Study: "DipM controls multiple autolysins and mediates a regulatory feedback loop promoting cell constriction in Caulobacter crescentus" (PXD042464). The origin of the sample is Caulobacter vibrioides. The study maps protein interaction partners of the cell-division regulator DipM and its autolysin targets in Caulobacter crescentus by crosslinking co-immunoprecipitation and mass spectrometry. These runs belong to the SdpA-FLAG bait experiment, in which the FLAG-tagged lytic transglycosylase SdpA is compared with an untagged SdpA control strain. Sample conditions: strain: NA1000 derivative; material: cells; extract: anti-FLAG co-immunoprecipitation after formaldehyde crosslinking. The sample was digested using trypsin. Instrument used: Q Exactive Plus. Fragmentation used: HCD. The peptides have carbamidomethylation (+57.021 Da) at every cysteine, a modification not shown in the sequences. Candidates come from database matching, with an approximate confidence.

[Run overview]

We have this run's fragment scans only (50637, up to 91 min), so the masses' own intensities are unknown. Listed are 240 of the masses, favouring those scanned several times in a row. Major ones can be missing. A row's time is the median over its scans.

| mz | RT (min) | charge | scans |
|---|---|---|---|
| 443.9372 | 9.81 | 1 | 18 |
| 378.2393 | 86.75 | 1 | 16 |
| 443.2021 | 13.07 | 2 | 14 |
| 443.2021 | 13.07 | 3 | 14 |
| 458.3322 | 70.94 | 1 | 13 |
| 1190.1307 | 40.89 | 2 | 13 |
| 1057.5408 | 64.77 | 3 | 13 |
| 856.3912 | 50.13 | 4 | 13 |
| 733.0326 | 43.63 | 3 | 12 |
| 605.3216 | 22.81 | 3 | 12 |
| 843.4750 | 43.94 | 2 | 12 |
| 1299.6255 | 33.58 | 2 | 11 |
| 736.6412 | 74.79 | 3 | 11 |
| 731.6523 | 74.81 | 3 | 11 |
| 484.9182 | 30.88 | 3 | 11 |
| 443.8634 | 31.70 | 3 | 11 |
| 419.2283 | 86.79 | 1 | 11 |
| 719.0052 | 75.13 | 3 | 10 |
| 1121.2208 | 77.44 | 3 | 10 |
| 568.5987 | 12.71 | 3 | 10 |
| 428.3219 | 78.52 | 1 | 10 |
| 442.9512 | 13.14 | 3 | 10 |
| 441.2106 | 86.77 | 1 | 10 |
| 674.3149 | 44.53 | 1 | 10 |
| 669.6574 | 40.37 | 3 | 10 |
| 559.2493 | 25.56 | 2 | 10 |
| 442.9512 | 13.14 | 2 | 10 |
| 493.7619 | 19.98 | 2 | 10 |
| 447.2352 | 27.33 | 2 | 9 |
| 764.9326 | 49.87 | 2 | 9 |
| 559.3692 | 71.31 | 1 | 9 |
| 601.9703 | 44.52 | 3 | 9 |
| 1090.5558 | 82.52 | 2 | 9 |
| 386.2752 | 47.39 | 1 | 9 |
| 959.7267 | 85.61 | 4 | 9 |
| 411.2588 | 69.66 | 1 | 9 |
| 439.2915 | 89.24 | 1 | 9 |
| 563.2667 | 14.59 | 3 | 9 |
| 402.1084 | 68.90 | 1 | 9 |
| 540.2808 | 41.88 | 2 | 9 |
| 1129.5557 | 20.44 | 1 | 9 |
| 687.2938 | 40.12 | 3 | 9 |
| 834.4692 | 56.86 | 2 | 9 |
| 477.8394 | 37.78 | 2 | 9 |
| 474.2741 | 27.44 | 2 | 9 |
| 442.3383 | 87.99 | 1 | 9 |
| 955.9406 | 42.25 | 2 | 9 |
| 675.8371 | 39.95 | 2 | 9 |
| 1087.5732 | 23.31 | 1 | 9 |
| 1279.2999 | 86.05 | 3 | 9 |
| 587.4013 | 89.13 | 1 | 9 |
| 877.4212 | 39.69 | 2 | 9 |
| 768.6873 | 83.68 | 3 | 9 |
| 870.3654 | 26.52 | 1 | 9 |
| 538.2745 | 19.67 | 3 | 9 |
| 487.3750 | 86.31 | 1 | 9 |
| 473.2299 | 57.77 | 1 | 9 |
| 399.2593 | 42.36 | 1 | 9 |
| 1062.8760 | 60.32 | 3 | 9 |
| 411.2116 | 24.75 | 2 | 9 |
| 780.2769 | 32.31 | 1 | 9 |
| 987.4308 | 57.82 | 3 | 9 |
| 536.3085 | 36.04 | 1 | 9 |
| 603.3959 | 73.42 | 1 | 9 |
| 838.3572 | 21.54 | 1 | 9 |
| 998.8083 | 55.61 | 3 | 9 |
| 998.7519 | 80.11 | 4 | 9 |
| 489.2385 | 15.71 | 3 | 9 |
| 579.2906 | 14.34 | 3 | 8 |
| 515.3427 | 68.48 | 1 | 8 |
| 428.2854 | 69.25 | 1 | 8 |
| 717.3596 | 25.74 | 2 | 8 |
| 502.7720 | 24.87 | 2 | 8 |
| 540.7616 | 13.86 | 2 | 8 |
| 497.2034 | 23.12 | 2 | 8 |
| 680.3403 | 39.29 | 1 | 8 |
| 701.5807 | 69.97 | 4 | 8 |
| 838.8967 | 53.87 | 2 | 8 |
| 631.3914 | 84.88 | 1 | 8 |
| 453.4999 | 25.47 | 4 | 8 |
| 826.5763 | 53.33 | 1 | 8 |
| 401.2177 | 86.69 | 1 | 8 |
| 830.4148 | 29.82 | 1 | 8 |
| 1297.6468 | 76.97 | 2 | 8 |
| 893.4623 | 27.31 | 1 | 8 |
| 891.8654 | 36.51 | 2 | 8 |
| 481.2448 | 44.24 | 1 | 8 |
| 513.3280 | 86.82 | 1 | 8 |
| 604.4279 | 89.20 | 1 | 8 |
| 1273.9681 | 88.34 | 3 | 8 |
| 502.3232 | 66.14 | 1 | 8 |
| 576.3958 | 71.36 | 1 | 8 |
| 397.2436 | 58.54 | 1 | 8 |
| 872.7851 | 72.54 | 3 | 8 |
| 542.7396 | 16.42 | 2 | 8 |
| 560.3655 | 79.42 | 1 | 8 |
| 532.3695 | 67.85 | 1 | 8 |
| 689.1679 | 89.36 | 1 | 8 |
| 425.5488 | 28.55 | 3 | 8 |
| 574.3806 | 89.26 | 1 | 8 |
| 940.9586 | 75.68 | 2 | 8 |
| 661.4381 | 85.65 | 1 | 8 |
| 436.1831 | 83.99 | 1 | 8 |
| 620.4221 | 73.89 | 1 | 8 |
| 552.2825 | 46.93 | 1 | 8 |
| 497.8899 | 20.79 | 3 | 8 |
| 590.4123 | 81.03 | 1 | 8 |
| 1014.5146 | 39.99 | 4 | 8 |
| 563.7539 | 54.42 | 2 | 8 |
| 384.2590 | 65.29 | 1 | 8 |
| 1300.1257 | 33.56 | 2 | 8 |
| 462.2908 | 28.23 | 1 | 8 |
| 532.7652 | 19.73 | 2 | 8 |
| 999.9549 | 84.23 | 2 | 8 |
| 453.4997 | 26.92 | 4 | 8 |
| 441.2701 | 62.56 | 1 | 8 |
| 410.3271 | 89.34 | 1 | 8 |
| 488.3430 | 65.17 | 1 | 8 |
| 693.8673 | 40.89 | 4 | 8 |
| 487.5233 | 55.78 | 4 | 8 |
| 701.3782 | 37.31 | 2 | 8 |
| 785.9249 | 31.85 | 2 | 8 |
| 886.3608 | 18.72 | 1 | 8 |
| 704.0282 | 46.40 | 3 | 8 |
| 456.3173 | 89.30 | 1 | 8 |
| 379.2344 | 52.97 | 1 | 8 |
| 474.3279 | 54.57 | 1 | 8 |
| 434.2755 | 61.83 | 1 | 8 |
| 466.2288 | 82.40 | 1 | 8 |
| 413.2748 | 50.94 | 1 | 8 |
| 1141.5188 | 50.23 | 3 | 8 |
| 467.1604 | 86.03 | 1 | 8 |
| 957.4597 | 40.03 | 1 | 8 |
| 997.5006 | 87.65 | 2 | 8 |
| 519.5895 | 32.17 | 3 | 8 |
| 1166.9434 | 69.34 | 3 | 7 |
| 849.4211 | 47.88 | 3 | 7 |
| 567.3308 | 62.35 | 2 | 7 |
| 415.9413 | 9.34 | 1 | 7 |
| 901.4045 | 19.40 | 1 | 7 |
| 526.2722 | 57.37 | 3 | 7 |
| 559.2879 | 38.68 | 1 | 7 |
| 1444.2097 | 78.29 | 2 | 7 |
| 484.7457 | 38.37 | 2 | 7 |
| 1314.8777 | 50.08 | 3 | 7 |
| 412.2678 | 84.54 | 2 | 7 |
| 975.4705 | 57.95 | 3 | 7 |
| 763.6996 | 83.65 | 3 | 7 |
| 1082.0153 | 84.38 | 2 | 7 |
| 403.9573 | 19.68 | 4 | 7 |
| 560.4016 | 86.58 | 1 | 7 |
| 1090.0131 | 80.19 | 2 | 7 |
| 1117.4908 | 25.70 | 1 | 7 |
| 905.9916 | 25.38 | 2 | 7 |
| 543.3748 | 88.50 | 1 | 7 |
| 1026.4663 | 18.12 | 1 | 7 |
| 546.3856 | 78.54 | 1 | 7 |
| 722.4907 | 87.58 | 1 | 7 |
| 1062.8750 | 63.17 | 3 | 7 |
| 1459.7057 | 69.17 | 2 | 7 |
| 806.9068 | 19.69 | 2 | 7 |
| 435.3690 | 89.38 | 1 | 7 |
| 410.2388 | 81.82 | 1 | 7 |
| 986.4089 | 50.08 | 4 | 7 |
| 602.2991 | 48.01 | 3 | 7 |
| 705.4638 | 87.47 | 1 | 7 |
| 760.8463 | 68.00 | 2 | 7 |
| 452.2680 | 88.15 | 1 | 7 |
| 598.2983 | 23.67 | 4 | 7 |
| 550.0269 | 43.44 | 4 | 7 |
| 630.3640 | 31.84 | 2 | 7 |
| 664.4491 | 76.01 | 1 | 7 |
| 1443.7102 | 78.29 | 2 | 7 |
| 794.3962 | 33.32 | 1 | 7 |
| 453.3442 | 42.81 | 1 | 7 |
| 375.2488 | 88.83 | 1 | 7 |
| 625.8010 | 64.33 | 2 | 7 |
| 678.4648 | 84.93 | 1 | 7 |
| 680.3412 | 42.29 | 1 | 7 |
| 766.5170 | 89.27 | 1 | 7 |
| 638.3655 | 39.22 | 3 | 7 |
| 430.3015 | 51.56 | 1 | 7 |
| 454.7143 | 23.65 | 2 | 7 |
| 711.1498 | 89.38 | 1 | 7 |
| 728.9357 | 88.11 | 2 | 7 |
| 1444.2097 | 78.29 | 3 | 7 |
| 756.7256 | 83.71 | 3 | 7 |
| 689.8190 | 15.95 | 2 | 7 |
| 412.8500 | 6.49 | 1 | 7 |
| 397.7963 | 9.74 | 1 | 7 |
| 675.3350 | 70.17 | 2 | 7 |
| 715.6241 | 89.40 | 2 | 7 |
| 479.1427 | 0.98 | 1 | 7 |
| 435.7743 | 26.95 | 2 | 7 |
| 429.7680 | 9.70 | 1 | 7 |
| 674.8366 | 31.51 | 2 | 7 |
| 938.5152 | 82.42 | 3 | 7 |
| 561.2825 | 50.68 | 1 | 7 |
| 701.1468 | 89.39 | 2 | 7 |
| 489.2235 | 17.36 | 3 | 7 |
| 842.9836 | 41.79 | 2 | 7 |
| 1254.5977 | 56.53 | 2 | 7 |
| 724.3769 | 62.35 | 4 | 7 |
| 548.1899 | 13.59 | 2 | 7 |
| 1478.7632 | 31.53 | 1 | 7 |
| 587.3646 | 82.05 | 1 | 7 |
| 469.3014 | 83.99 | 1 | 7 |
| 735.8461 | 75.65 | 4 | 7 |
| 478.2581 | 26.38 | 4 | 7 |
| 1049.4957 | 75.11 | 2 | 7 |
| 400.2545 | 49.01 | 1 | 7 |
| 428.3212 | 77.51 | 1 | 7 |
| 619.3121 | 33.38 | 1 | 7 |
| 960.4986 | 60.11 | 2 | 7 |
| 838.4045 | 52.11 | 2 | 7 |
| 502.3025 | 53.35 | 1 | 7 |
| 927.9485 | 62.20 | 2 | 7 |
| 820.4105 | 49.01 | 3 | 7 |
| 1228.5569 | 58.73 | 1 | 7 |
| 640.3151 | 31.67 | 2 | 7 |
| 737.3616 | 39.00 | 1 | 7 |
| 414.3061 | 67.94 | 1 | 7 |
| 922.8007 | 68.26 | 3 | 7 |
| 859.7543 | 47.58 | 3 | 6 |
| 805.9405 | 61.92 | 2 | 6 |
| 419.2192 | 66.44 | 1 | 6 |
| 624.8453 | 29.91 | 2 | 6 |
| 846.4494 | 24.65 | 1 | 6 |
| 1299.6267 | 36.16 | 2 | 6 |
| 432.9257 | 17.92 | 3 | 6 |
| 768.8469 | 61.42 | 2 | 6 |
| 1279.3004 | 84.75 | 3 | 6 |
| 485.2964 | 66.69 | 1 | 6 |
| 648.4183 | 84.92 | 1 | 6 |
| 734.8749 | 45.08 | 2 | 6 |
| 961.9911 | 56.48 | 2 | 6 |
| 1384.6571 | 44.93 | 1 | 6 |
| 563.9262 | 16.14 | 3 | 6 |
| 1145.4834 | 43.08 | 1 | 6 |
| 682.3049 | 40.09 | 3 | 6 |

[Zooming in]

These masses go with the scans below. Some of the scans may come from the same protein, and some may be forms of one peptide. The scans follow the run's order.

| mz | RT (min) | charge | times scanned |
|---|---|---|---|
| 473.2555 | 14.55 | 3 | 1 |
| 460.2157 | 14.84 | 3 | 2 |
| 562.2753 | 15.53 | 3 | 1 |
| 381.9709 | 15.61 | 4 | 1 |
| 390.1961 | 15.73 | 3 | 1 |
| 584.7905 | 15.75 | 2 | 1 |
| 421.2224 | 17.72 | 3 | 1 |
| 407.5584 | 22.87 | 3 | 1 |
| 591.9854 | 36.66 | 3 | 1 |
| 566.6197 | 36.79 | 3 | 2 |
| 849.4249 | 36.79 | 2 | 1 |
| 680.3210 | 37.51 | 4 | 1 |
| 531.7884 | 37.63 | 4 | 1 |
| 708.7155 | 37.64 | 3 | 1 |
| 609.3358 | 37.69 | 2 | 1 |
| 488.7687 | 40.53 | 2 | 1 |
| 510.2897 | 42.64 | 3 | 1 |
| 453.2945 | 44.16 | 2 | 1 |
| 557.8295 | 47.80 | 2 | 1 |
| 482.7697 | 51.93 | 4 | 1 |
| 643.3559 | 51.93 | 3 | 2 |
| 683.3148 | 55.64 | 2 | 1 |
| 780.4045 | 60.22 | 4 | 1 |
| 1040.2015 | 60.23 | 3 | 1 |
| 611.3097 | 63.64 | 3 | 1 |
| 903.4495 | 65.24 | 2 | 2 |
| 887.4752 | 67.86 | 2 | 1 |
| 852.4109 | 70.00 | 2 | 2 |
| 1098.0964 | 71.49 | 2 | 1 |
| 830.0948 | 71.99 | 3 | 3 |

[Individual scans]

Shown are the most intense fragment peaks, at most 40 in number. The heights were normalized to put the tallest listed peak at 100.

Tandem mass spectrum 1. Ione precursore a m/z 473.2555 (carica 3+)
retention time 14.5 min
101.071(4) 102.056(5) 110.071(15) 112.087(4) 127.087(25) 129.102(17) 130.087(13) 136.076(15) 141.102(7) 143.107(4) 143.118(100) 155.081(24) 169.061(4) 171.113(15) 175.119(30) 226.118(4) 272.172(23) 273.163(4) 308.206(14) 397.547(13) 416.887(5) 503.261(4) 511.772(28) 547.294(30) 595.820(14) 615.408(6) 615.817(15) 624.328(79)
Peak labels:
mz,ion
102.056,Imm-E
112.087,Imm-R-NH3
127.087,GP-CO internal
136.076,Imm-Y
143.118,a2
155.081,GP internal
171.113,b2
175.119,y1
226.118,GPA internal
308.206,y5 2+
397.547,y10 3+
503.261,y8-NH3 2+
511.772,y8 2+
547.294,y9 2+
595.820,y10 2+
615.408,y5
615.817,y11-NH3 2+
624.328,y11 2+
Proposed peptides:
* GIGPAYEDKVGRR	firm, 99%
From: Adenylosuccinate synthetase (purA, B8H3C9)

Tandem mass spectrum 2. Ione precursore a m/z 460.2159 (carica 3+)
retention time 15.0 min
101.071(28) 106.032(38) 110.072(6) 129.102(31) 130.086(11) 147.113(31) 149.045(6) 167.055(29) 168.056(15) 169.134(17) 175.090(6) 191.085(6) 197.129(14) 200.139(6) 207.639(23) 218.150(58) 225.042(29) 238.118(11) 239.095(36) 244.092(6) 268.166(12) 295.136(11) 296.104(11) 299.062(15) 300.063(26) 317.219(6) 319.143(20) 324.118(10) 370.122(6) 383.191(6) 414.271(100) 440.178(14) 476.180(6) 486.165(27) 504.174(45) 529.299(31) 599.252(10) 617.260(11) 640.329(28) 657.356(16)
Peak labels: no assignments
Proposed peptides: not identified

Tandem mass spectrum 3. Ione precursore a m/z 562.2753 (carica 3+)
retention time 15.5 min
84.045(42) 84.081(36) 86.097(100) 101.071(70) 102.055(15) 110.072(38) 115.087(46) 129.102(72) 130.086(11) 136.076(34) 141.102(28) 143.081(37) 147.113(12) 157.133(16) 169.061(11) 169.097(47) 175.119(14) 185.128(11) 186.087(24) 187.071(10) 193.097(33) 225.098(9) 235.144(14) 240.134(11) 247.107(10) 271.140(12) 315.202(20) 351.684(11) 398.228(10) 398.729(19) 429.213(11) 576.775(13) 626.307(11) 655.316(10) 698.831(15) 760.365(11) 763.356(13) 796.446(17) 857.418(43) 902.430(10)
Peak labels:
mz,ion
84.045,Imm-E-H2O
84.081,Imm-K-NH3
101.071,Imm-Q
102.055,Imm-E
110.072,Imm-H
115.087,a2
129.102,y1-H2O
130.086,y1-NH3
136.076,Imm-Y
143.081,b2
147.113,y1
271.140,b3
315.202,y3
429.213,y8 2+
576.775,y11 2+
626.307,y12 2+
698.831,y13-H2O 2+
760.365,y7
763.356,y14-NH3 2+
857.418,y8
Proposed peptides:
* AAQYVAAH(ox)PGEVCPAK	fair, 70%
* none of these	speculative, 30%
From: Alkyl hydroperoxide reductase C (CCNA_03012, A0A0H3CDP2), if the peptide is right

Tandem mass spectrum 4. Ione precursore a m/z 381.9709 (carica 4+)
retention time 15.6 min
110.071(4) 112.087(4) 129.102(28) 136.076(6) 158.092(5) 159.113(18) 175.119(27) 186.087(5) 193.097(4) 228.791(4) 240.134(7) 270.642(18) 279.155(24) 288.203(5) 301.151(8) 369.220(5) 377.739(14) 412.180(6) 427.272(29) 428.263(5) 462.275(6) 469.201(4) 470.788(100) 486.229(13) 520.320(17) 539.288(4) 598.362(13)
Peak labels:
mz,ion
112.087,Imm-R-NH3
158.092,a2
175.119,y1
186.087,b2
288.203,y2
301.151,KGD internal
369.220,y6-NH3 2+
377.739,y6 2+
427.272,y7 2+
462.275,y8-NH3 2+
469.201,b5-NH3
470.788,y8 2+
486.229,b5
520.320,y9 2+
598.362,y5
Proposed peptides:
* GQKGDVSVRPNVIR	firm, 99%
From: Prolyl endopeptidase family (CCNA_03801, A0A0H3CCK4)

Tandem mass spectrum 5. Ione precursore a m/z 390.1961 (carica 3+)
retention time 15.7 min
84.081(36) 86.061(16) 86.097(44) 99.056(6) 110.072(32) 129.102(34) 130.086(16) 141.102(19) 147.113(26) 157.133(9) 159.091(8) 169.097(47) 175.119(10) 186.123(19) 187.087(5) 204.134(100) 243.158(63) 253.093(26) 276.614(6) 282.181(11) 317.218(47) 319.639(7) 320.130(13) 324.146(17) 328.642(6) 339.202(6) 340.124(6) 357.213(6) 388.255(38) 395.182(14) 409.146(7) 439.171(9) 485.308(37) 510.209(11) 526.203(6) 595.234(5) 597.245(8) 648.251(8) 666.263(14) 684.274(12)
Peak labels:
mz,ion
84.081,Imm-K-NH3
86.097,Imm-L/I
110.072,Imm-H
129.102,y1-H2O
130.086,y1-NH3
141.102,PA-CO internal
147.113,y1
159.091,Imm-W
169.097,PA internal
186.123,y2-H2O
204.134,y2
243.158,y5 2+
253.093,HD internal
282.181,PAI internal
317.218,y3
324.146,WH internal
339.202,PAIG internal
340.124,HDS internal
388.255,y4
395.182,b3
439.171,WHD internal
485.308,y5
510.209,b4
526.203,WHDS internal
597.245,b5
666.263,b6-H2O
684.274,b6
Proposed peptides:
* AWHDSSPAIGK	firm, 99%
From: Alkyl hydroperoxide reductase C (CCNA_03012, A0A0H3CDP2)

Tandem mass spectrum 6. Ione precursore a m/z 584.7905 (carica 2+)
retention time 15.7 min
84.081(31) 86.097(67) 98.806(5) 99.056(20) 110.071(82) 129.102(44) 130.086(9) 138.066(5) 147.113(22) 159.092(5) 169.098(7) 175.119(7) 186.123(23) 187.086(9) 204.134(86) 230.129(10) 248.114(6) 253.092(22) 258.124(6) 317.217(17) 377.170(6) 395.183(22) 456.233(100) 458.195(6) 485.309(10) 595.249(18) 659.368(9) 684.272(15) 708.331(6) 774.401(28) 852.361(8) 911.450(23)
The same neutral mass as scan 5, in a different charge state and at about the same time. Recurring here: scan 5's b3, b6, y1, y2, y3 and y5.
Peak labels:
mz,ion
84.081,Imm-K-NH3
86.097,Imm-L/I
110.071,Imm-H
129.102,y1-H2O
130.086,y1-NH3
147.113,y1
159.092,Imm-W
169.098,PA internal
186.123,y2-H2O
204.134,y2
230.129,a2
253.092,HD internal
258.124,b2
317.217,y3
377.170,b3-H2O
395.183,b3
456.233,y9 2+
485.309,y5
659.368,y7
684.272,b6
774.401,y8
852.361,b8
911.450,y9
Proposed peptides:
* AWHDSSPAIGK	firm, 99%
From: Alkyl hydroperoxide reductase C (CCNA_03012, A0A0H3CDP2)

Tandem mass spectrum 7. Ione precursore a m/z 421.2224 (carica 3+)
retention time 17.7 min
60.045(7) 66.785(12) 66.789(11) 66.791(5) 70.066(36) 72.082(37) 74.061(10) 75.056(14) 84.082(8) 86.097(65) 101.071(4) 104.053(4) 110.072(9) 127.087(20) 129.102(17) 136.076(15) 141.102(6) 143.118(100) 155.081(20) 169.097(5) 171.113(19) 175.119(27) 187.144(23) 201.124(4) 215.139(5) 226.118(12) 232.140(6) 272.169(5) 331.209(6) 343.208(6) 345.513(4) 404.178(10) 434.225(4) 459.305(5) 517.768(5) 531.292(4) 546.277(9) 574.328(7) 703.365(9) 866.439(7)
Against scan 1, the neutral mass is about 156.10 Da lighter. Recurring here: that scan's b2 and y1. Moved by the same mass, divided by the ion's charge: scan 1's y5 to 459.305 (y4 here), y10 2+ to 517.768 (y9 2+ here), y10 3+ to 345.513 (y9 3+ here), y11 2+ to 546.277 (y10 2+ here).
Peak labels:
mz,ion
70.066,Imm-P
72.082,Imm-V
84.082,Imm-K-NH3
86.097,Imm-L/I
127.087,GP-CO internal
136.076,Imm-Y
141.102,PA-CO internal
143.118,a2
155.081,GP internal
169.097,PA internal
171.113,b2
175.119,y1
226.118,GPA internal
232.140,y2
331.209,y3
345.513,y9 3+
459.305,y4
517.768,y9 2+
546.277,y10 2+
574.328,y5
703.365,y6
866.439,y7
Proposed peptides:
* GIGPAYEDKVGR	firm, 99%
From: Adenylosuccinate synthetase (purA, B8H3C9)

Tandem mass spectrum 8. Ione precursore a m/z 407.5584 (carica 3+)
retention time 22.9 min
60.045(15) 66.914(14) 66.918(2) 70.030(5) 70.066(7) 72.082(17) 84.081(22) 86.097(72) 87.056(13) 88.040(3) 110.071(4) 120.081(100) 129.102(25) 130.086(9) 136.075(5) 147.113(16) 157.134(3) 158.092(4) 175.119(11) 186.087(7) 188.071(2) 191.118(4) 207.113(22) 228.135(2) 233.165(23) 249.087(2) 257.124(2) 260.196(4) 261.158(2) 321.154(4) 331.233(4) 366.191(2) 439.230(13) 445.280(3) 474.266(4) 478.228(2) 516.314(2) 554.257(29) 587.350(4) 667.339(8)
Peak labels:
mz,ion
60.045,a1
84.081,Imm-K-NH3
86.097,Imm-L/I
87.056,Imm-N
88.040,Imm-D
120.081,Imm-F
129.102,y1-H2O
130.086,y1-NH3
147.113,y1
158.092,NA-CO internal
186.087,NA internal
207.113,a2
228.135,LN internal
257.124,ANA internal
260.196,y2
331.233,y3
445.280,y4
478.228,b4
516.314,y5
Proposed peptides:
* SFKDLNANAIK	firm, 99%
From: Adenylosuccinate synthetase (purA, B8H3C9)

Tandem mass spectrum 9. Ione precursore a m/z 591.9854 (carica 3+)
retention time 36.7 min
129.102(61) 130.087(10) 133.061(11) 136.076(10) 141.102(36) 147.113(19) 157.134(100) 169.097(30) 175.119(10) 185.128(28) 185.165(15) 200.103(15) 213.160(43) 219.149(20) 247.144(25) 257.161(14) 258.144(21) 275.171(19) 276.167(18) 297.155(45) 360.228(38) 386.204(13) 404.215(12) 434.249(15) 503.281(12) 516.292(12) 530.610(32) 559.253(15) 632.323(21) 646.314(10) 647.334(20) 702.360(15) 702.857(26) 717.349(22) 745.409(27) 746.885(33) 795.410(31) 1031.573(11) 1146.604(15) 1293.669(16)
Peak labels:
mz,ion
129.102,y1-H2O
130.087,y1-NH3
141.102,PA-CO internal
147.113,y1
157.134,a2
169.097,PA internal
185.128,b2
200.103,AQ internal
257.161,y2-H2O
258.144,y2-NH3
275.171,y2
297.155,PAQ internal
386.204,y3-H2O
404.215,y3
503.281,y4
516.292,y9 2+
530.610,y14 3+
559.253,PAQFD internal
632.323,y5
647.334,y11 2+
702.360,y12-H2O 2+
702.857,y12-NH3 2+
745.409,y6
746.885,y13 2+
795.410,y14 2+
1031.573,y9
1146.604,y10
1293.669,y11
Proposed peptides:
* ALPAQFDASKLEVEQK	firm, 99%
From: Prolyl endopeptidase family (CCNA_03801, A0A0H3CCK4)

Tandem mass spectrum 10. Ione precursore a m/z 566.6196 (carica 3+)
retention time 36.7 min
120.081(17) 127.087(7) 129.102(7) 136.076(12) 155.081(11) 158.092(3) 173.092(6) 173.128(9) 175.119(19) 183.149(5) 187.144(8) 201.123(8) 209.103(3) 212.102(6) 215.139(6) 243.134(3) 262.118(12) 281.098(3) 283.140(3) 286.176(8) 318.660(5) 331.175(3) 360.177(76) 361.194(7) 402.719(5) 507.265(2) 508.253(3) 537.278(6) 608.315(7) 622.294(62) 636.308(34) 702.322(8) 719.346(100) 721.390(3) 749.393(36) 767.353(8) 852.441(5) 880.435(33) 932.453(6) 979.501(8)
Peak labels:
mz,ion
120.081,Imm-F
127.087,PG-CO internal
155.081,PG internal
158.092,y1-NH3
175.119,y1
209.103,AH internal
212.102,PGG internal
215.139,a2
243.134,b2
262.118,GGF internal
283.140,b5 2+
318.660,b6 2+
360.177,y7 2+
508.253,y4
608.315,a6
622.294,y6
636.308,b6
702.322,y7-NH3
719.346,y7
749.393,b7
852.441,a8
880.435,b8
979.501,b9
Proposed peptides:
* LENAHAIMVPGGFGER	firm, 99%
From: CTP synthase (pyrG, B8GW64)

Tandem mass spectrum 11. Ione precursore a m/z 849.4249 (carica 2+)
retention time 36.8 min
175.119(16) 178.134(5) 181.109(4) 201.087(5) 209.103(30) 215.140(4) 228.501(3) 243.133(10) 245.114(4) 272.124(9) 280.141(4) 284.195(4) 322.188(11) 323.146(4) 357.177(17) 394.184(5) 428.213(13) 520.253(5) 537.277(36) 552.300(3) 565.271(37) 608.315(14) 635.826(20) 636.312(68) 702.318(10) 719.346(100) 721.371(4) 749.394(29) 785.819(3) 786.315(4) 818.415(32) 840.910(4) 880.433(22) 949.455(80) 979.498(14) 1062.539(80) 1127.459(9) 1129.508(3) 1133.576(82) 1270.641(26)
Same neutral mass as scan 10, at another charge and at about the same time. The peaks in common include scan 10's b2, b6, b7, b8, b9, y1 and y7.
Peak labels:
mz,ion
175.119,y1
181.109,AH-CO internal
209.103,AH internal
215.140,a2
243.133,b2
280.141,AHA internal
322.188,HAI internal
323.146,NAH internal
357.177,b3
394.184,NAHA internal
428.213,b4
537.277,a5
565.271,b5
608.315,a6
635.826,y12 2+
636.312,b6
702.318,y7-NH3
719.346,y7
749.394,b7
818.415,y8
840.910,p-NH3 2+
880.433,b8
949.455,y9
979.498,b9
1062.539,y10
1133.576,b11
1270.641,y12
Proposed peptides:
* LENAHAIMVPGGFGER	firm, 99%
From: CTP synthase (pyrG, B8GW64)

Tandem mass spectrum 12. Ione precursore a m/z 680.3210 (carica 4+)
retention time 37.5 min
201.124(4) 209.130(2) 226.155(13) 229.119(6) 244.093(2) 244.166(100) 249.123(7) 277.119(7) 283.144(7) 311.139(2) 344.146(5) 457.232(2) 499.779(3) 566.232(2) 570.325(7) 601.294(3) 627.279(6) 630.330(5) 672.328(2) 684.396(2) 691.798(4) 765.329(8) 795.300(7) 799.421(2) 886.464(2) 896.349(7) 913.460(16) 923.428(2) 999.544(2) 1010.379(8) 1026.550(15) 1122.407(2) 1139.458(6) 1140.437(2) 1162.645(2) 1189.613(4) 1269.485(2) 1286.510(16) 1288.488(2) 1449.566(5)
Peak labels:
mz,ion
201.124,a2
226.155,y2-H2O
229.119,b2
244.093,EN internal
244.166,y2
249.123,FE-CO internal
277.119,FE internal
283.144,YF-CO internal
311.139,YF internal
344.146,b3
457.232,b4
601.294,y6
627.279,y13 2+
672.328,y7
684.396,b6
691.798,y14 2+
765.329,y15 2+
799.421,b7
913.460,b8
923.428,y10
1026.550,b9
1189.613,b10
Proposed peptides:
* LDDLKVDNLYFENTDGGHANGADPK	firm, 99%
From: Prolyl endopeptidase family (CCNA_03801, A0A0H3CCK4)

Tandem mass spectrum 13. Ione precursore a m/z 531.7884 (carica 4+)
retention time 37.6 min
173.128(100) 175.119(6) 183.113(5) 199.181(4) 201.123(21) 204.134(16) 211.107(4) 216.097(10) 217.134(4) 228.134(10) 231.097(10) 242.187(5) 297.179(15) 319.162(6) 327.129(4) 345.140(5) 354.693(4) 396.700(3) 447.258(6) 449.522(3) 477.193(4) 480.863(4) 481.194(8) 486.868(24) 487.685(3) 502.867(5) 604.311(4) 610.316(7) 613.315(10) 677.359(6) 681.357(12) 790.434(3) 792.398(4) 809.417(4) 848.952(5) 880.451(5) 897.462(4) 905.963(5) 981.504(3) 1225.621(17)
Peak labels:
mz,ion
173.128,a2
183.113,b2-H2O
201.123,b2
204.134,y2
216.097,NT internal
228.134,IN internal
231.097,TE internal
242.187,IK internal
319.162,y3
327.129,NTE-H2O internal
345.140,NTE internal
396.700,y7-NH3 2+
447.258,y4
604.311,y16 3+
610.316,y5
613.315,y11 2+
677.359,y12 2+
681.357,y6
792.398,y7-NH3
809.417,y7
848.952,y15 2+
880.451,y8
897.462,y16-NH3 2+
905.963,y16 2+
981.504,y9
1225.621,y11
Proposed peptides:
* SLINTEIKPFTAQAYKDGK	firm, 99%
From: Alkyl hydroperoxide reductase C (CCNA_03012, A0A0H3CDP2)

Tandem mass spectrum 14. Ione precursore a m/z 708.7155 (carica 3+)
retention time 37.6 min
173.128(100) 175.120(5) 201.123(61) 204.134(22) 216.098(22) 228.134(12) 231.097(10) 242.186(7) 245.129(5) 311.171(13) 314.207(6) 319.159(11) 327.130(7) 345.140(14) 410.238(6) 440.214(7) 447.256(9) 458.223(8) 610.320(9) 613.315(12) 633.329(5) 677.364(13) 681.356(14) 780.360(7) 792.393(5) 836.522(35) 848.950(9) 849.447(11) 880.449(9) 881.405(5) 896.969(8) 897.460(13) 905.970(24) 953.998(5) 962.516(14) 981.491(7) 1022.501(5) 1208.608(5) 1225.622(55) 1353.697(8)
Same neutral mass as scan 13, in a different charge state and at about the same time. The peaks in common include scan 13's y6, y8, y9, y11, y11 2+, y12 2+, y15 2+ and y16 2+.
Peak labels:
mz,ion
173.128,a2
201.123,b2
204.134,y2
216.098,NT internal
228.134,IN internal
231.097,TE internal
242.186,IK internal
245.129,PF internal
314.207,b3
319.159,y3
327.130,NTE-H2O internal
345.140,NTE internal
410.238,b4-H2O
447.256,y4
458.223,INTE internal
610.320,y5
613.315,y11 2+
677.364,y12 2+
681.356,y6
792.393,y7-NH3
848.950,y15 2+
849.447,y15 2+ isotope
880.449,y8
896.969,y16-H2O 2+
897.460,y16-NH3 2+
905.970,y16 2+
953.998,y17-NH3 2+
962.516,y17 2+
981.491,y9
1225.622,y11
Proposed peptides:
* SLINTEIKPFTAQAYKDGK	firm, 99%
From: Alkyl hydroperoxide reductase C (CCNA_03012, A0A0H3CDP2)

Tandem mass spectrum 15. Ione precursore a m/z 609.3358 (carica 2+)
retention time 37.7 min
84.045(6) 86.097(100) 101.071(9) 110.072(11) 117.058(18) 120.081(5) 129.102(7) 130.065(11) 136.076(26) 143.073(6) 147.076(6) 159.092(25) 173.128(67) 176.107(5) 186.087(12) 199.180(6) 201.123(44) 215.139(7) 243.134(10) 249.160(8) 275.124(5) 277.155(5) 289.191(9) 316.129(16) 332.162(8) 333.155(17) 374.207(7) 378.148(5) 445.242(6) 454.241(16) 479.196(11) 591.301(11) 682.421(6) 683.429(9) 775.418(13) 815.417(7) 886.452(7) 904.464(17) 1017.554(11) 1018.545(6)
Peak labels:
mz,ion
84.045,Imm-E-H2O
86.097,Imm-L/I
110.072,Imm-H
173.128,a2
201.123,b2
215.139,IE-CO internal
243.134,IE internal
275.124,HH internal
454.241,y5
591.301,y6
775.418,y8
886.452,y9-H2O
904.464,y9
1017.554,y10
Proposed peptides:
* SLIEALHHGGLA	good, 90%
From: CTP synthase (pyrG, B8GW64)

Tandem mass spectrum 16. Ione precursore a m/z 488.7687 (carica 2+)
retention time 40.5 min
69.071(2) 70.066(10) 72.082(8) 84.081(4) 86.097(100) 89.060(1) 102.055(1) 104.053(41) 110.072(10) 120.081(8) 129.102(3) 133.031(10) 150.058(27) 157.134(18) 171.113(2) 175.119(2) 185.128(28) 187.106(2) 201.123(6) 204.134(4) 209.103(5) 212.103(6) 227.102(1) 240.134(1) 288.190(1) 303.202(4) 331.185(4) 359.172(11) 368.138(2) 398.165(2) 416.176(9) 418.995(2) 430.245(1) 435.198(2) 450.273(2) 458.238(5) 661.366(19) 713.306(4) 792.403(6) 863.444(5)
Peak labels:
mz,ion
70.066,Imm-P
72.082,Imm-V
84.081,Imm-K-NH3
86.097,Imm-L/I
104.053,Imm-M
120.081,Imm-F
129.102,y1-H2O
157.134,a2
185.128,b2
187.106,y2-NH3
204.134,y2
212.103,PN internal
303.202,y3
331.185,y6 2+
359.172,PNF internal
450.273,y4
458.238,PNFV internal
661.366,y6
792.403,y7
863.444,y8
Proposed peptides:
* IAMPNFVGK	firm, 99%
From: Prolyl endopeptidase family (CCNA_03801, A0A0H3CCK4)

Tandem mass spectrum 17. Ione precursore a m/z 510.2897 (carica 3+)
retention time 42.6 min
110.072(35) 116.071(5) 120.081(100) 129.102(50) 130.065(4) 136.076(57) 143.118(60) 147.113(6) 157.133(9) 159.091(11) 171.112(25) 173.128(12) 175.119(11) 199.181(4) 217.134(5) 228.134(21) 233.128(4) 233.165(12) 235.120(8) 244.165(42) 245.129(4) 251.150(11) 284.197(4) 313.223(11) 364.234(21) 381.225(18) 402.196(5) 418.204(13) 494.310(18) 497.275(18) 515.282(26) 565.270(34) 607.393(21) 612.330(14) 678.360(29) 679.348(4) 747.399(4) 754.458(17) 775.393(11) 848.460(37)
Peak labels:
mz,ion
110.072,Imm-H
120.081,Imm-F
129.102,y1-H2O
136.076,Imm-Y
147.113,y1
235.120,HP internal
244.165,y2
251.150,IH internal
364.234,LIH internal
381.225,y3
402.196,b4
494.310,y4
497.275,b5-H2O
515.282,b5
607.393,y5
612.330,b6
747.399,a7
754.458,y6
775.393,b7
Proposed peptides:
* DGTKIPYFLIHPK	firm, 99%
From: Prolyl endopeptidase family (CCNA_03801, A0A0H3CCK4)
Likely interfering peptide: AVGLLFGGER (2+), giving b2 171.112, y1 175.119, b3 228.134, y4 418.204, y5 565.270, y6 678.360, y8 848.460

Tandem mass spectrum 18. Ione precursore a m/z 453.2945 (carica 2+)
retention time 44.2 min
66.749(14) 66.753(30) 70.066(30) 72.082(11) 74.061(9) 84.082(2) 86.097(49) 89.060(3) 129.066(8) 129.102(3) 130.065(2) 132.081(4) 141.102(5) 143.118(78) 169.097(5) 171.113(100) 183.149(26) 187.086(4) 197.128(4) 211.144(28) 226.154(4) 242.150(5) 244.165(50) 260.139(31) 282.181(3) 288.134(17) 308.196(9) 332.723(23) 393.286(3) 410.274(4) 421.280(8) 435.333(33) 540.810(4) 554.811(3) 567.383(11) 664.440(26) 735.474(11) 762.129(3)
Peak labels:
mz,ion
70.066,Imm-P
84.082,Imm-K-NH3
86.097,Imm-L/I
129.102,y1-H2O
141.102,AP-CO internal
143.118,a2
169.097,AP internal
171.113,b2
183.149,PL-CO internal
211.144,PL internal
226.154,y2-H2O
242.150,b3
244.165,y2
282.181,LAP internal
308.196,PLP internal
332.723,y6 2+
421.280,PLPL internal
567.383,y5
664.440,y6
735.474,y7
Proposed peptides:
* GLAPLPLPK	firm, 99%
From: Prolyl endopeptidase family (CCNA_03801, A0A0H3CCK4)

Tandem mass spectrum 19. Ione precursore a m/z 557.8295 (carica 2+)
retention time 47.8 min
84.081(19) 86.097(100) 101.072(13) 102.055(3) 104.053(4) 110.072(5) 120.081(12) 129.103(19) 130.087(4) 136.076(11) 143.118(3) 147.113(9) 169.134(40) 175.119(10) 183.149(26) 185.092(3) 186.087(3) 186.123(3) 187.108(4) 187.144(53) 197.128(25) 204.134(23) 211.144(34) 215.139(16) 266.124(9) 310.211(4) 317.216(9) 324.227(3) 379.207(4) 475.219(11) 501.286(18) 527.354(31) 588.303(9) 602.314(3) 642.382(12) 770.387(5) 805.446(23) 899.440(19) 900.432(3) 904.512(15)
Peak labels:
mz,ion
84.081,Imm-K-NH3
86.097,Imm-L/I
129.103,y1-H2O
130.087,y1-NH3
136.076,Imm-Y
147.113,y1
169.134,PV-CO internal
183.149,a2
186.123,y2-H2O
187.108,y2-NH3
197.128,PV internal
204.134,y2
211.144,b2
310.211,b3
317.216,y3
324.227,PLI internal
475.219,PVYD internal
501.286,y9 2+
527.354,y5
588.303,b5
642.382,y6
805.446,y7
904.512,y8
Proposed peptides:
* LPVYDPLIGK	firm, 99%
From: Prolyl endopeptidase family (CCNA_03801, A0A0H3CCK4)

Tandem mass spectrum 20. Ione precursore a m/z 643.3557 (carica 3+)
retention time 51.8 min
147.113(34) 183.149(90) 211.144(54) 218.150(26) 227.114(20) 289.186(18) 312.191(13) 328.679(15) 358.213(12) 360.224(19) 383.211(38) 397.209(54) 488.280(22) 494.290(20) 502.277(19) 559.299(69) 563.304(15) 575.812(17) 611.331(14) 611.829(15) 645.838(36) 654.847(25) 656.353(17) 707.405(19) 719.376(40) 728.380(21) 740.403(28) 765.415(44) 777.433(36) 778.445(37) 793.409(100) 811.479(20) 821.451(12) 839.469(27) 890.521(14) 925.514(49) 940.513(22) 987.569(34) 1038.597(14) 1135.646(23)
Peak labels:
mz,ion
147.113,y1
183.149,PL-CO internal
211.144,PL internal
218.150,y2
227.114,b2-NH3
289.186,y3
328.679,b6 2+
358.213,PLF internal
360.224,y4
397.209,b7 2+
502.277,b9 2+
559.299,b5
575.812,b10 2+
611.331,b11 2+
611.829,b11 2+ isotope
645.838,b12-H2O 2+
654.847,b12 2+
656.353,b6
707.405,y7
719.376,b13-H2O 2+
728.380,b13 2+
765.415,a7
778.445,y8
793.409,b7
925.514,y9
1038.597,y10
1135.646,y11
Proposed peptides:
* SRPFAPHPLFASFIAAAK	firm, 99%
From: CTP synthase (pyrG, B8GW64)

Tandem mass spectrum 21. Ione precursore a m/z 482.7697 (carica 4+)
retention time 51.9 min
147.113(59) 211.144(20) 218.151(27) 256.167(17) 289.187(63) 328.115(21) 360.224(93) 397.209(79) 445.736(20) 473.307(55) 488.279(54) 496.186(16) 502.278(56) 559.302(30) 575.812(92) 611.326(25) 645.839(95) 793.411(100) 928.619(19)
The same neutral mass as scan 20, at another charge and at about the same time. The peaks in common include scan 20's b7 2+, b9 2+, b10 2+, b11 2+, y1, y2, y3 and y4.
Peak labels:
mz,ion
147.113,y1
211.144,PL internal
218.151,y2
256.167,IAA internal
289.187,y3
360.224,y4
397.209,b7 2+
445.736,b8 2+
473.307,y5
502.278,b9 2+
559.302,b5
575.812,b10 2+
611.326,b11 2+
645.839,b12-H2O 2+
793.411,b7
Proposed peptides:
* SRPFAPHPLFASFIAAAK	firm, 99%
From: CTP synthase (pyrG, B8GW64)

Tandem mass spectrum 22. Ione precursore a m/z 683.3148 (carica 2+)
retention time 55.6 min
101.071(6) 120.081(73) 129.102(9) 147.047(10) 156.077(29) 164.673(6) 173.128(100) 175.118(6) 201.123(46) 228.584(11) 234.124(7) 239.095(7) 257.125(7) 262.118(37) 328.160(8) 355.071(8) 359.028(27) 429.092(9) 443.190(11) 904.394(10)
Peak labels:
mz,ion
101.071,Imm-Q
120.081,Imm-F
156.077,y1
173.128,a2
201.123,b2
234.124,FN-CO internal
257.125,y2
262.118,FN internal
328.160,y3
443.190,y4
904.394,y7
Proposed peptides:
* TVFNFWQDATH	firm, 99%
From: Prolyl endopeptidase family (CCNA_03801, A0A0H3CCK4)

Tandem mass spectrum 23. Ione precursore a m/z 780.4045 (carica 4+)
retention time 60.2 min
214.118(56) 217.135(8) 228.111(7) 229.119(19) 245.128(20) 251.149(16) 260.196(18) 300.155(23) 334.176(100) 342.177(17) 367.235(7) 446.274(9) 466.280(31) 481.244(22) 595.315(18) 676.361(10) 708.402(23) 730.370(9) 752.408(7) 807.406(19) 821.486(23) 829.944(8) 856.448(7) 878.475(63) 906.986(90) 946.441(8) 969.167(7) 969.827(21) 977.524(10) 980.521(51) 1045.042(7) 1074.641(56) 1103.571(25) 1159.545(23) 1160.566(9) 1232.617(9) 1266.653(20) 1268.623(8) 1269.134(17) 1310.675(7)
Peak labels:
mz,ion
214.118,b2
260.196,y2
342.177,b4
446.274,y3
676.361,y5
807.406,y6
829.944,y14 2+
856.448,b9
878.475,y15 2+
906.986,y16 2+
969.167,y27 3+
980.521,y17 2+
1045.042,y18 2+
1268.623,y23 2+
1269.134,y23 2+ isotope
Proposed peptides:
* NVAGIKDASSSEFGPTERPVVGIMTEWIK	firm, 99%
From: CTP synthase (pyrG, B8GW64)

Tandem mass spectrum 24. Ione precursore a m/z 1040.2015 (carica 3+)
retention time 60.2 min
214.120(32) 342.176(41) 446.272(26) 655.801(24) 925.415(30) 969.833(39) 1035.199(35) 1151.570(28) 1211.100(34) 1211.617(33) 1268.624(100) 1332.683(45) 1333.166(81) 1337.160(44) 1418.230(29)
Same neutral mass as scan 23, in a different charge state and at about the same time. Recurring here: that scan's b2, b4, y3 and y23 2+.
Peak labels:
mz,ion
214.120,b2
342.176,b4
446.272,y3
1211.100,y22 2+
1268.624,y23 2+
1332.683,y24 2+
1337.160,b26 2+
Proposed peptides:
* NVAGIKDASSSEFGPTERPVVGIMTEWIK	tentative, 60%
* none of these	tentative, 40%
From: CTP synthase (pyrG, B8GW64), if the peptide is right

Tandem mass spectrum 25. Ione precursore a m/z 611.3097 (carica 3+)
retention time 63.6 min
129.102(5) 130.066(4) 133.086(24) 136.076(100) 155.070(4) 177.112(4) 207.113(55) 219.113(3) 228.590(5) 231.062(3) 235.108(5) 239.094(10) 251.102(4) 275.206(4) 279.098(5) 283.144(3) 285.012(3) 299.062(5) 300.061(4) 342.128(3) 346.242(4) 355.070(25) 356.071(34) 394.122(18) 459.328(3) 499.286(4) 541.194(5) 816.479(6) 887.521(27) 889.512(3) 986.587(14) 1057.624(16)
Peak labels:
mz,ion
129.102,y1-H2O
136.076,Imm-Y
207.113,a2
219.113,FA internal
231.062,DD internal
235.108,b2
251.102,YD-CO internal
275.206,y2
279.098,YD internal
346.242,y3
394.122,YDD internal
459.328,y4
541.194,DDYF internal
816.479,y7
887.521,y8
986.587,y9
1057.624,y10
Proposed peptides:
* AYDDYFAVAEDLIAKK	firm, 99%
From: Prolyl endopeptidase family (CCNA_03801, A0A0H3CCK4)

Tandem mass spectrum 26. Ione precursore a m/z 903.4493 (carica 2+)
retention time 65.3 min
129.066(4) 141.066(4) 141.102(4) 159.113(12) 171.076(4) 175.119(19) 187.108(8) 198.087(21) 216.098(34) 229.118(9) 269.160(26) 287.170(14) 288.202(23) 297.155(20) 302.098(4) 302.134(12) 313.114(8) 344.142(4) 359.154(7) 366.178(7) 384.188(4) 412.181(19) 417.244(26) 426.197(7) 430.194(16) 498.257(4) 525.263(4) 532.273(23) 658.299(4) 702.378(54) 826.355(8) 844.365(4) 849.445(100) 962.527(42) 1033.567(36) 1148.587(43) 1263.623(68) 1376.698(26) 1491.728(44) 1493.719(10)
Peak labels:
mz,ion
129.066,b2
159.113,SV-CO internal
175.119,y1
187.108,SV internal
198.087,b3-H2O
216.098,b3
229.118,DL internal
288.202,y2
297.155,b4-H2O
302.098,DDA internal
302.134,SVD internal
344.142,DLD internal
359.154,GSVD internal
412.181,b5-H2O
417.244,y3
430.194,b5
525.263,b6-H2O
532.273,y4
658.299,b7
702.378,y6
826.355,b9-H2O
844.365,b9
849.445,y7
962.527,y8
1033.567,y9
1148.587,y10
1263.623,y11
1376.698,y12
1491.728,y13
Proposed peptides:
* AGSVDLDDAIFGIDEIR	firm, 99%
From: Large ribosomal subunit protein uL4 (rplD, B8H4D5)

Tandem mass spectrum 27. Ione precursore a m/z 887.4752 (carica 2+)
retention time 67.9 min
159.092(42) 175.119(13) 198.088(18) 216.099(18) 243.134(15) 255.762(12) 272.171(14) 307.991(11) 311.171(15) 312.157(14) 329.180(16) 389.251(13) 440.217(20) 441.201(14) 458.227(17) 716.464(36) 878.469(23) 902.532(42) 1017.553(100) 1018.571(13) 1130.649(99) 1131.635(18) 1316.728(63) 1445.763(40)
Peak labels:
mz,ion
159.092,Imm-W
175.119,y1
198.088,b2-H2O
216.099,b2
243.134,IE internal
311.171,b3-H2O
312.157,b3-NH3
329.180,b3
389.251,y3
440.217,b4-H2O
441.201,b4-NH3
458.227,b4
716.464,y6
878.469,p-H2O 2+
902.532,y8
1017.553,y9
1130.649,y10
1316.728,y11
1445.763,y12
Proposed peptides:
* QSIEWLDADTLILTR	firm, 99%
From: Prolyl endopeptidase family (CCNA_03801, A0A0H3CCK4)

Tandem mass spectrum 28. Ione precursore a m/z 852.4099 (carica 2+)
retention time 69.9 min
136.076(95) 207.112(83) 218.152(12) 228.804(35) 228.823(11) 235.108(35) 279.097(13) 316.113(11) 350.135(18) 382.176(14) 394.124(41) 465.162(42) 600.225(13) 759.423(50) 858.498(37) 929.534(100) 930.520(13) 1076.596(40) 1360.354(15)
Against scan 25, the neutral mass is about 128.10 Da lighter. Recurring here: that scan's b2. Moved by the same mass: that scan's y8 to 759.423 (y7 here), y9 to 858.498 (y8 here), y10 to 929.534 (y9 here).
Peak labels:
mz,ion
136.076,Imm-Y
207.112,a2
218.152,y2
235.108,b2
279.097,YD internal
316.113,AED internal
350.135,b3
382.176,YFA internal
394.124,YDD internal
465.162,b4
759.423,y7
858.498,y8
929.534,y9
1076.596,y10
Proposed peptides:
* AYDDYFAVAEDLIAK	firm, 99%
From: Prolyl endopeptidase family (CCNA_03801, A0A0H3CCK4)

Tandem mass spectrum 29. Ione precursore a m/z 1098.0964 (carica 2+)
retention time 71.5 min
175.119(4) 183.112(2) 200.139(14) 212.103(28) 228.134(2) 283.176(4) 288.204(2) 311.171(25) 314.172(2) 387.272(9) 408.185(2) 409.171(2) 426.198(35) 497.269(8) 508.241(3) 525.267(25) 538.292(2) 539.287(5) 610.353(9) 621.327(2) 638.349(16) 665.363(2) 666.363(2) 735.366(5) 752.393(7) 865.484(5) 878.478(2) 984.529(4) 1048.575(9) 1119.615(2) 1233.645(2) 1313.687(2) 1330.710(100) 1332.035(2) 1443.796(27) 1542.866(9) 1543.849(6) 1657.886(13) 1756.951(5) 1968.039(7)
Peak labels:
mz,ion
175.119,y1
200.139,a2
212.103,PN internal
228.134,b2
288.204,y2
311.171,PNV internal
314.172,VDV internal
387.272,y3
426.198,PNVD internal
525.267,PNVDV internal
538.292,b5
638.349,PNVDVL internal
665.363,y5
735.366,b7-NH3
752.393,b7
865.484,b8
878.478,y7
984.529,y18 2+
1048.575,y9
1119.615,y10
1233.645,y11
1313.687,y12-NH3
1330.710,y12
1443.796,y13
1542.866,y14
1657.886,y15
1756.951,y16
1968.039,y18
Proposed peptides:
* NIPNVDVLPNAGLNVYDVLR	firm, 99%
From: Large ribosomal subunit protein uL4 (rplD, B8H4D5)

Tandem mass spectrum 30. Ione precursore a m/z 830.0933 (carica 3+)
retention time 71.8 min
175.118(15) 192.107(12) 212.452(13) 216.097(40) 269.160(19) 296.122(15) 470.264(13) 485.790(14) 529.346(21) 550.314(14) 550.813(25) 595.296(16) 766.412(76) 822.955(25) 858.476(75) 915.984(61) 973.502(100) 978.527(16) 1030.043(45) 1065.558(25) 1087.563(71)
Peak labels:
mz,ion
175.118,y1
216.097,b3
470.264,DILQ internal
485.790,y8 2+
529.346,y4
550.314,y9 2+
766.412,y13 2+
822.955,y14 2+
858.476,y15 2+
915.984,y16 2+
973.502,y17 2+
1030.043,y18 2+
1087.563,y19 2+
Proposed peptides:
* AGSVDLDDAIFGIDEIRGDILQR	firm, 99%
From: Large ribosomal subunit protein uL4 (rplD, B8H4D5)

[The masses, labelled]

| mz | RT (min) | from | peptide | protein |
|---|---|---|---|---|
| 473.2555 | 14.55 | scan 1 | GIGPAYEDKVGRR | purA |
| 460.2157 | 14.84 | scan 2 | unknown | - |
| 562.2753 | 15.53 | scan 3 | AAQYVAAH(ox)PGEVCPAK (uncertain) | Alkyl hydroperoxide reductase C (A0A0H3CDP2), if the peptide is right |
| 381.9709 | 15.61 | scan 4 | GQKGDVSVRPNVIR | Prolyl endopeptidase family (A0A0H3CCK4) |
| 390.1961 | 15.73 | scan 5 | AWHDSSPAIGK | Alkyl hydroperoxide reductase C (A0A0H3CDP2) |
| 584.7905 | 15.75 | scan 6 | AWHDSSPAIGK | Alkyl hydroperoxide reductase C (A0A0H3CDP2) |
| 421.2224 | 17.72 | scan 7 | GIGPAYEDKVGR | purA |
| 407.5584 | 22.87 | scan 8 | SFKDLNANAIK | purA |
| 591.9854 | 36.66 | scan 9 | ALPAQFDASKLEVEQK | Prolyl endopeptidase family (A0A0H3CCK4) |
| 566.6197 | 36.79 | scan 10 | LENAHAIMVPGGFGER | pyrG |
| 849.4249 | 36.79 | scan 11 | LENAHAIMVPGGFGER | pyrG |
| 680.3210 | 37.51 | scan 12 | LDDLKVDNLYFENTDGGHANGADPK | Prolyl endopeptidase family (A0A0H3CCK4) |
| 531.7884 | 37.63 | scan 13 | SLINTEIKPFTAQAYKDGK | Alkyl hydroperoxide reductase C (A0A0H3CDP2) |
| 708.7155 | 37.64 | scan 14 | SLINTEIKPFTAQAYKDGK | Alkyl hydroperoxide reductase C (A0A0H3CDP2) |
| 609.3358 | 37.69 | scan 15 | SLIEALHHGGLA | pyrG |
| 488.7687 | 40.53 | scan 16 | IAMPNFVGK | Prolyl endopeptidase family (A0A0H3CCK4) |
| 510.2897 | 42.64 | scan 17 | DGTKIPYFLIHPK | Prolyl endopeptidase family (A0A0H3CCK4) |
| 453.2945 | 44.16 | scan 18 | GLAPLPLPK | Prolyl endopeptidase family (A0A0H3CCK4) |
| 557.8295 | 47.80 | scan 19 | LPVYDPLIGK | Prolyl endopeptidase family (A0A0H3CCK4) |
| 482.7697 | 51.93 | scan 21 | SRPFAPHPLFASFIAAAK | pyrG |
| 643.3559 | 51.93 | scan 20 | SRPFAPHPLFASFIAAAK | pyrG |
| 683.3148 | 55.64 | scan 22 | TVFNFWQDATH | Prolyl endopeptidase family (A0A0H3CCK4) |
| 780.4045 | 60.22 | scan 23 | NVAGIKDASSSEFGPTERPVVGIMTEWIK | pyrG |
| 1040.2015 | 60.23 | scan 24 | NVAGIKDASSSEFGPTERPVVGIMTEWIK (uncertain) | pyrG, if the peptide is right |
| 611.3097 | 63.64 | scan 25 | AYDDYFAVAEDLIAKK | Prolyl endopeptidase family (A0A0H3CCK4) |
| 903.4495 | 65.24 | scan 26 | AGSVDLDDAIFGIDEIR | rplD |
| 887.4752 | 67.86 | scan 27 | QSIEWLDADTLILTR | Prolyl endopeptidase family (A0A0H3CCK4) |
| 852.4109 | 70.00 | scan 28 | AYDDYFAVAEDLIAK | Prolyl endopeptidase family (A0A0H3CCK4) |
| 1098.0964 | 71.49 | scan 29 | NIPNVDVLPNAGLNVYDVLR | rplD |
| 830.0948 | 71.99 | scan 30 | AGSVDLDDAIFGIDEIRGDILQR | rplD |

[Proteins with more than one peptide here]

- Scans 1, 7 and 8: 3 peptides of Adenylosuccinate synthetase (purA, B8H3C9). These scans cover residues 131-143 and 384-394 of its 428 residues.
- Scans 4, 9, 12, 16, 17, 18, 19, 22, 25, 27 and 28: 11 peptides of Prolyl endopeptidase family (CCNA_03801, A0A0H3CCK4). These scans cover residues 123-142, 233-247, 281-294, 322-330, 482-497, 503-515, 538-547, 583-598 and 709-733 of its 753 residues.
- Scans 5, 6, 13 and 14: 2 peptides of Alkyl hydroperoxide reductase C (CCNA_03012, A0A0H3CDP2). These scans cover residues 2-20 and 81-91 of its 187 residues. Scan 3 may belong here too.
- Scans 10, 11, 15, 20, 21 and 23: 4 peptides of CTP synthase (pyrG, B8GW64). These scans cover residues 313-324, 350-365, 401-429 and 527-544 of its 550 residues. Scan 24 may belong here too.
- Scans 26, 29 and 30: 3 peptides of Large ribosomal subunit protein uL4 (rplD, B8H4D5). These scans cover residues 13-35 and 169-188 of its 212 residues.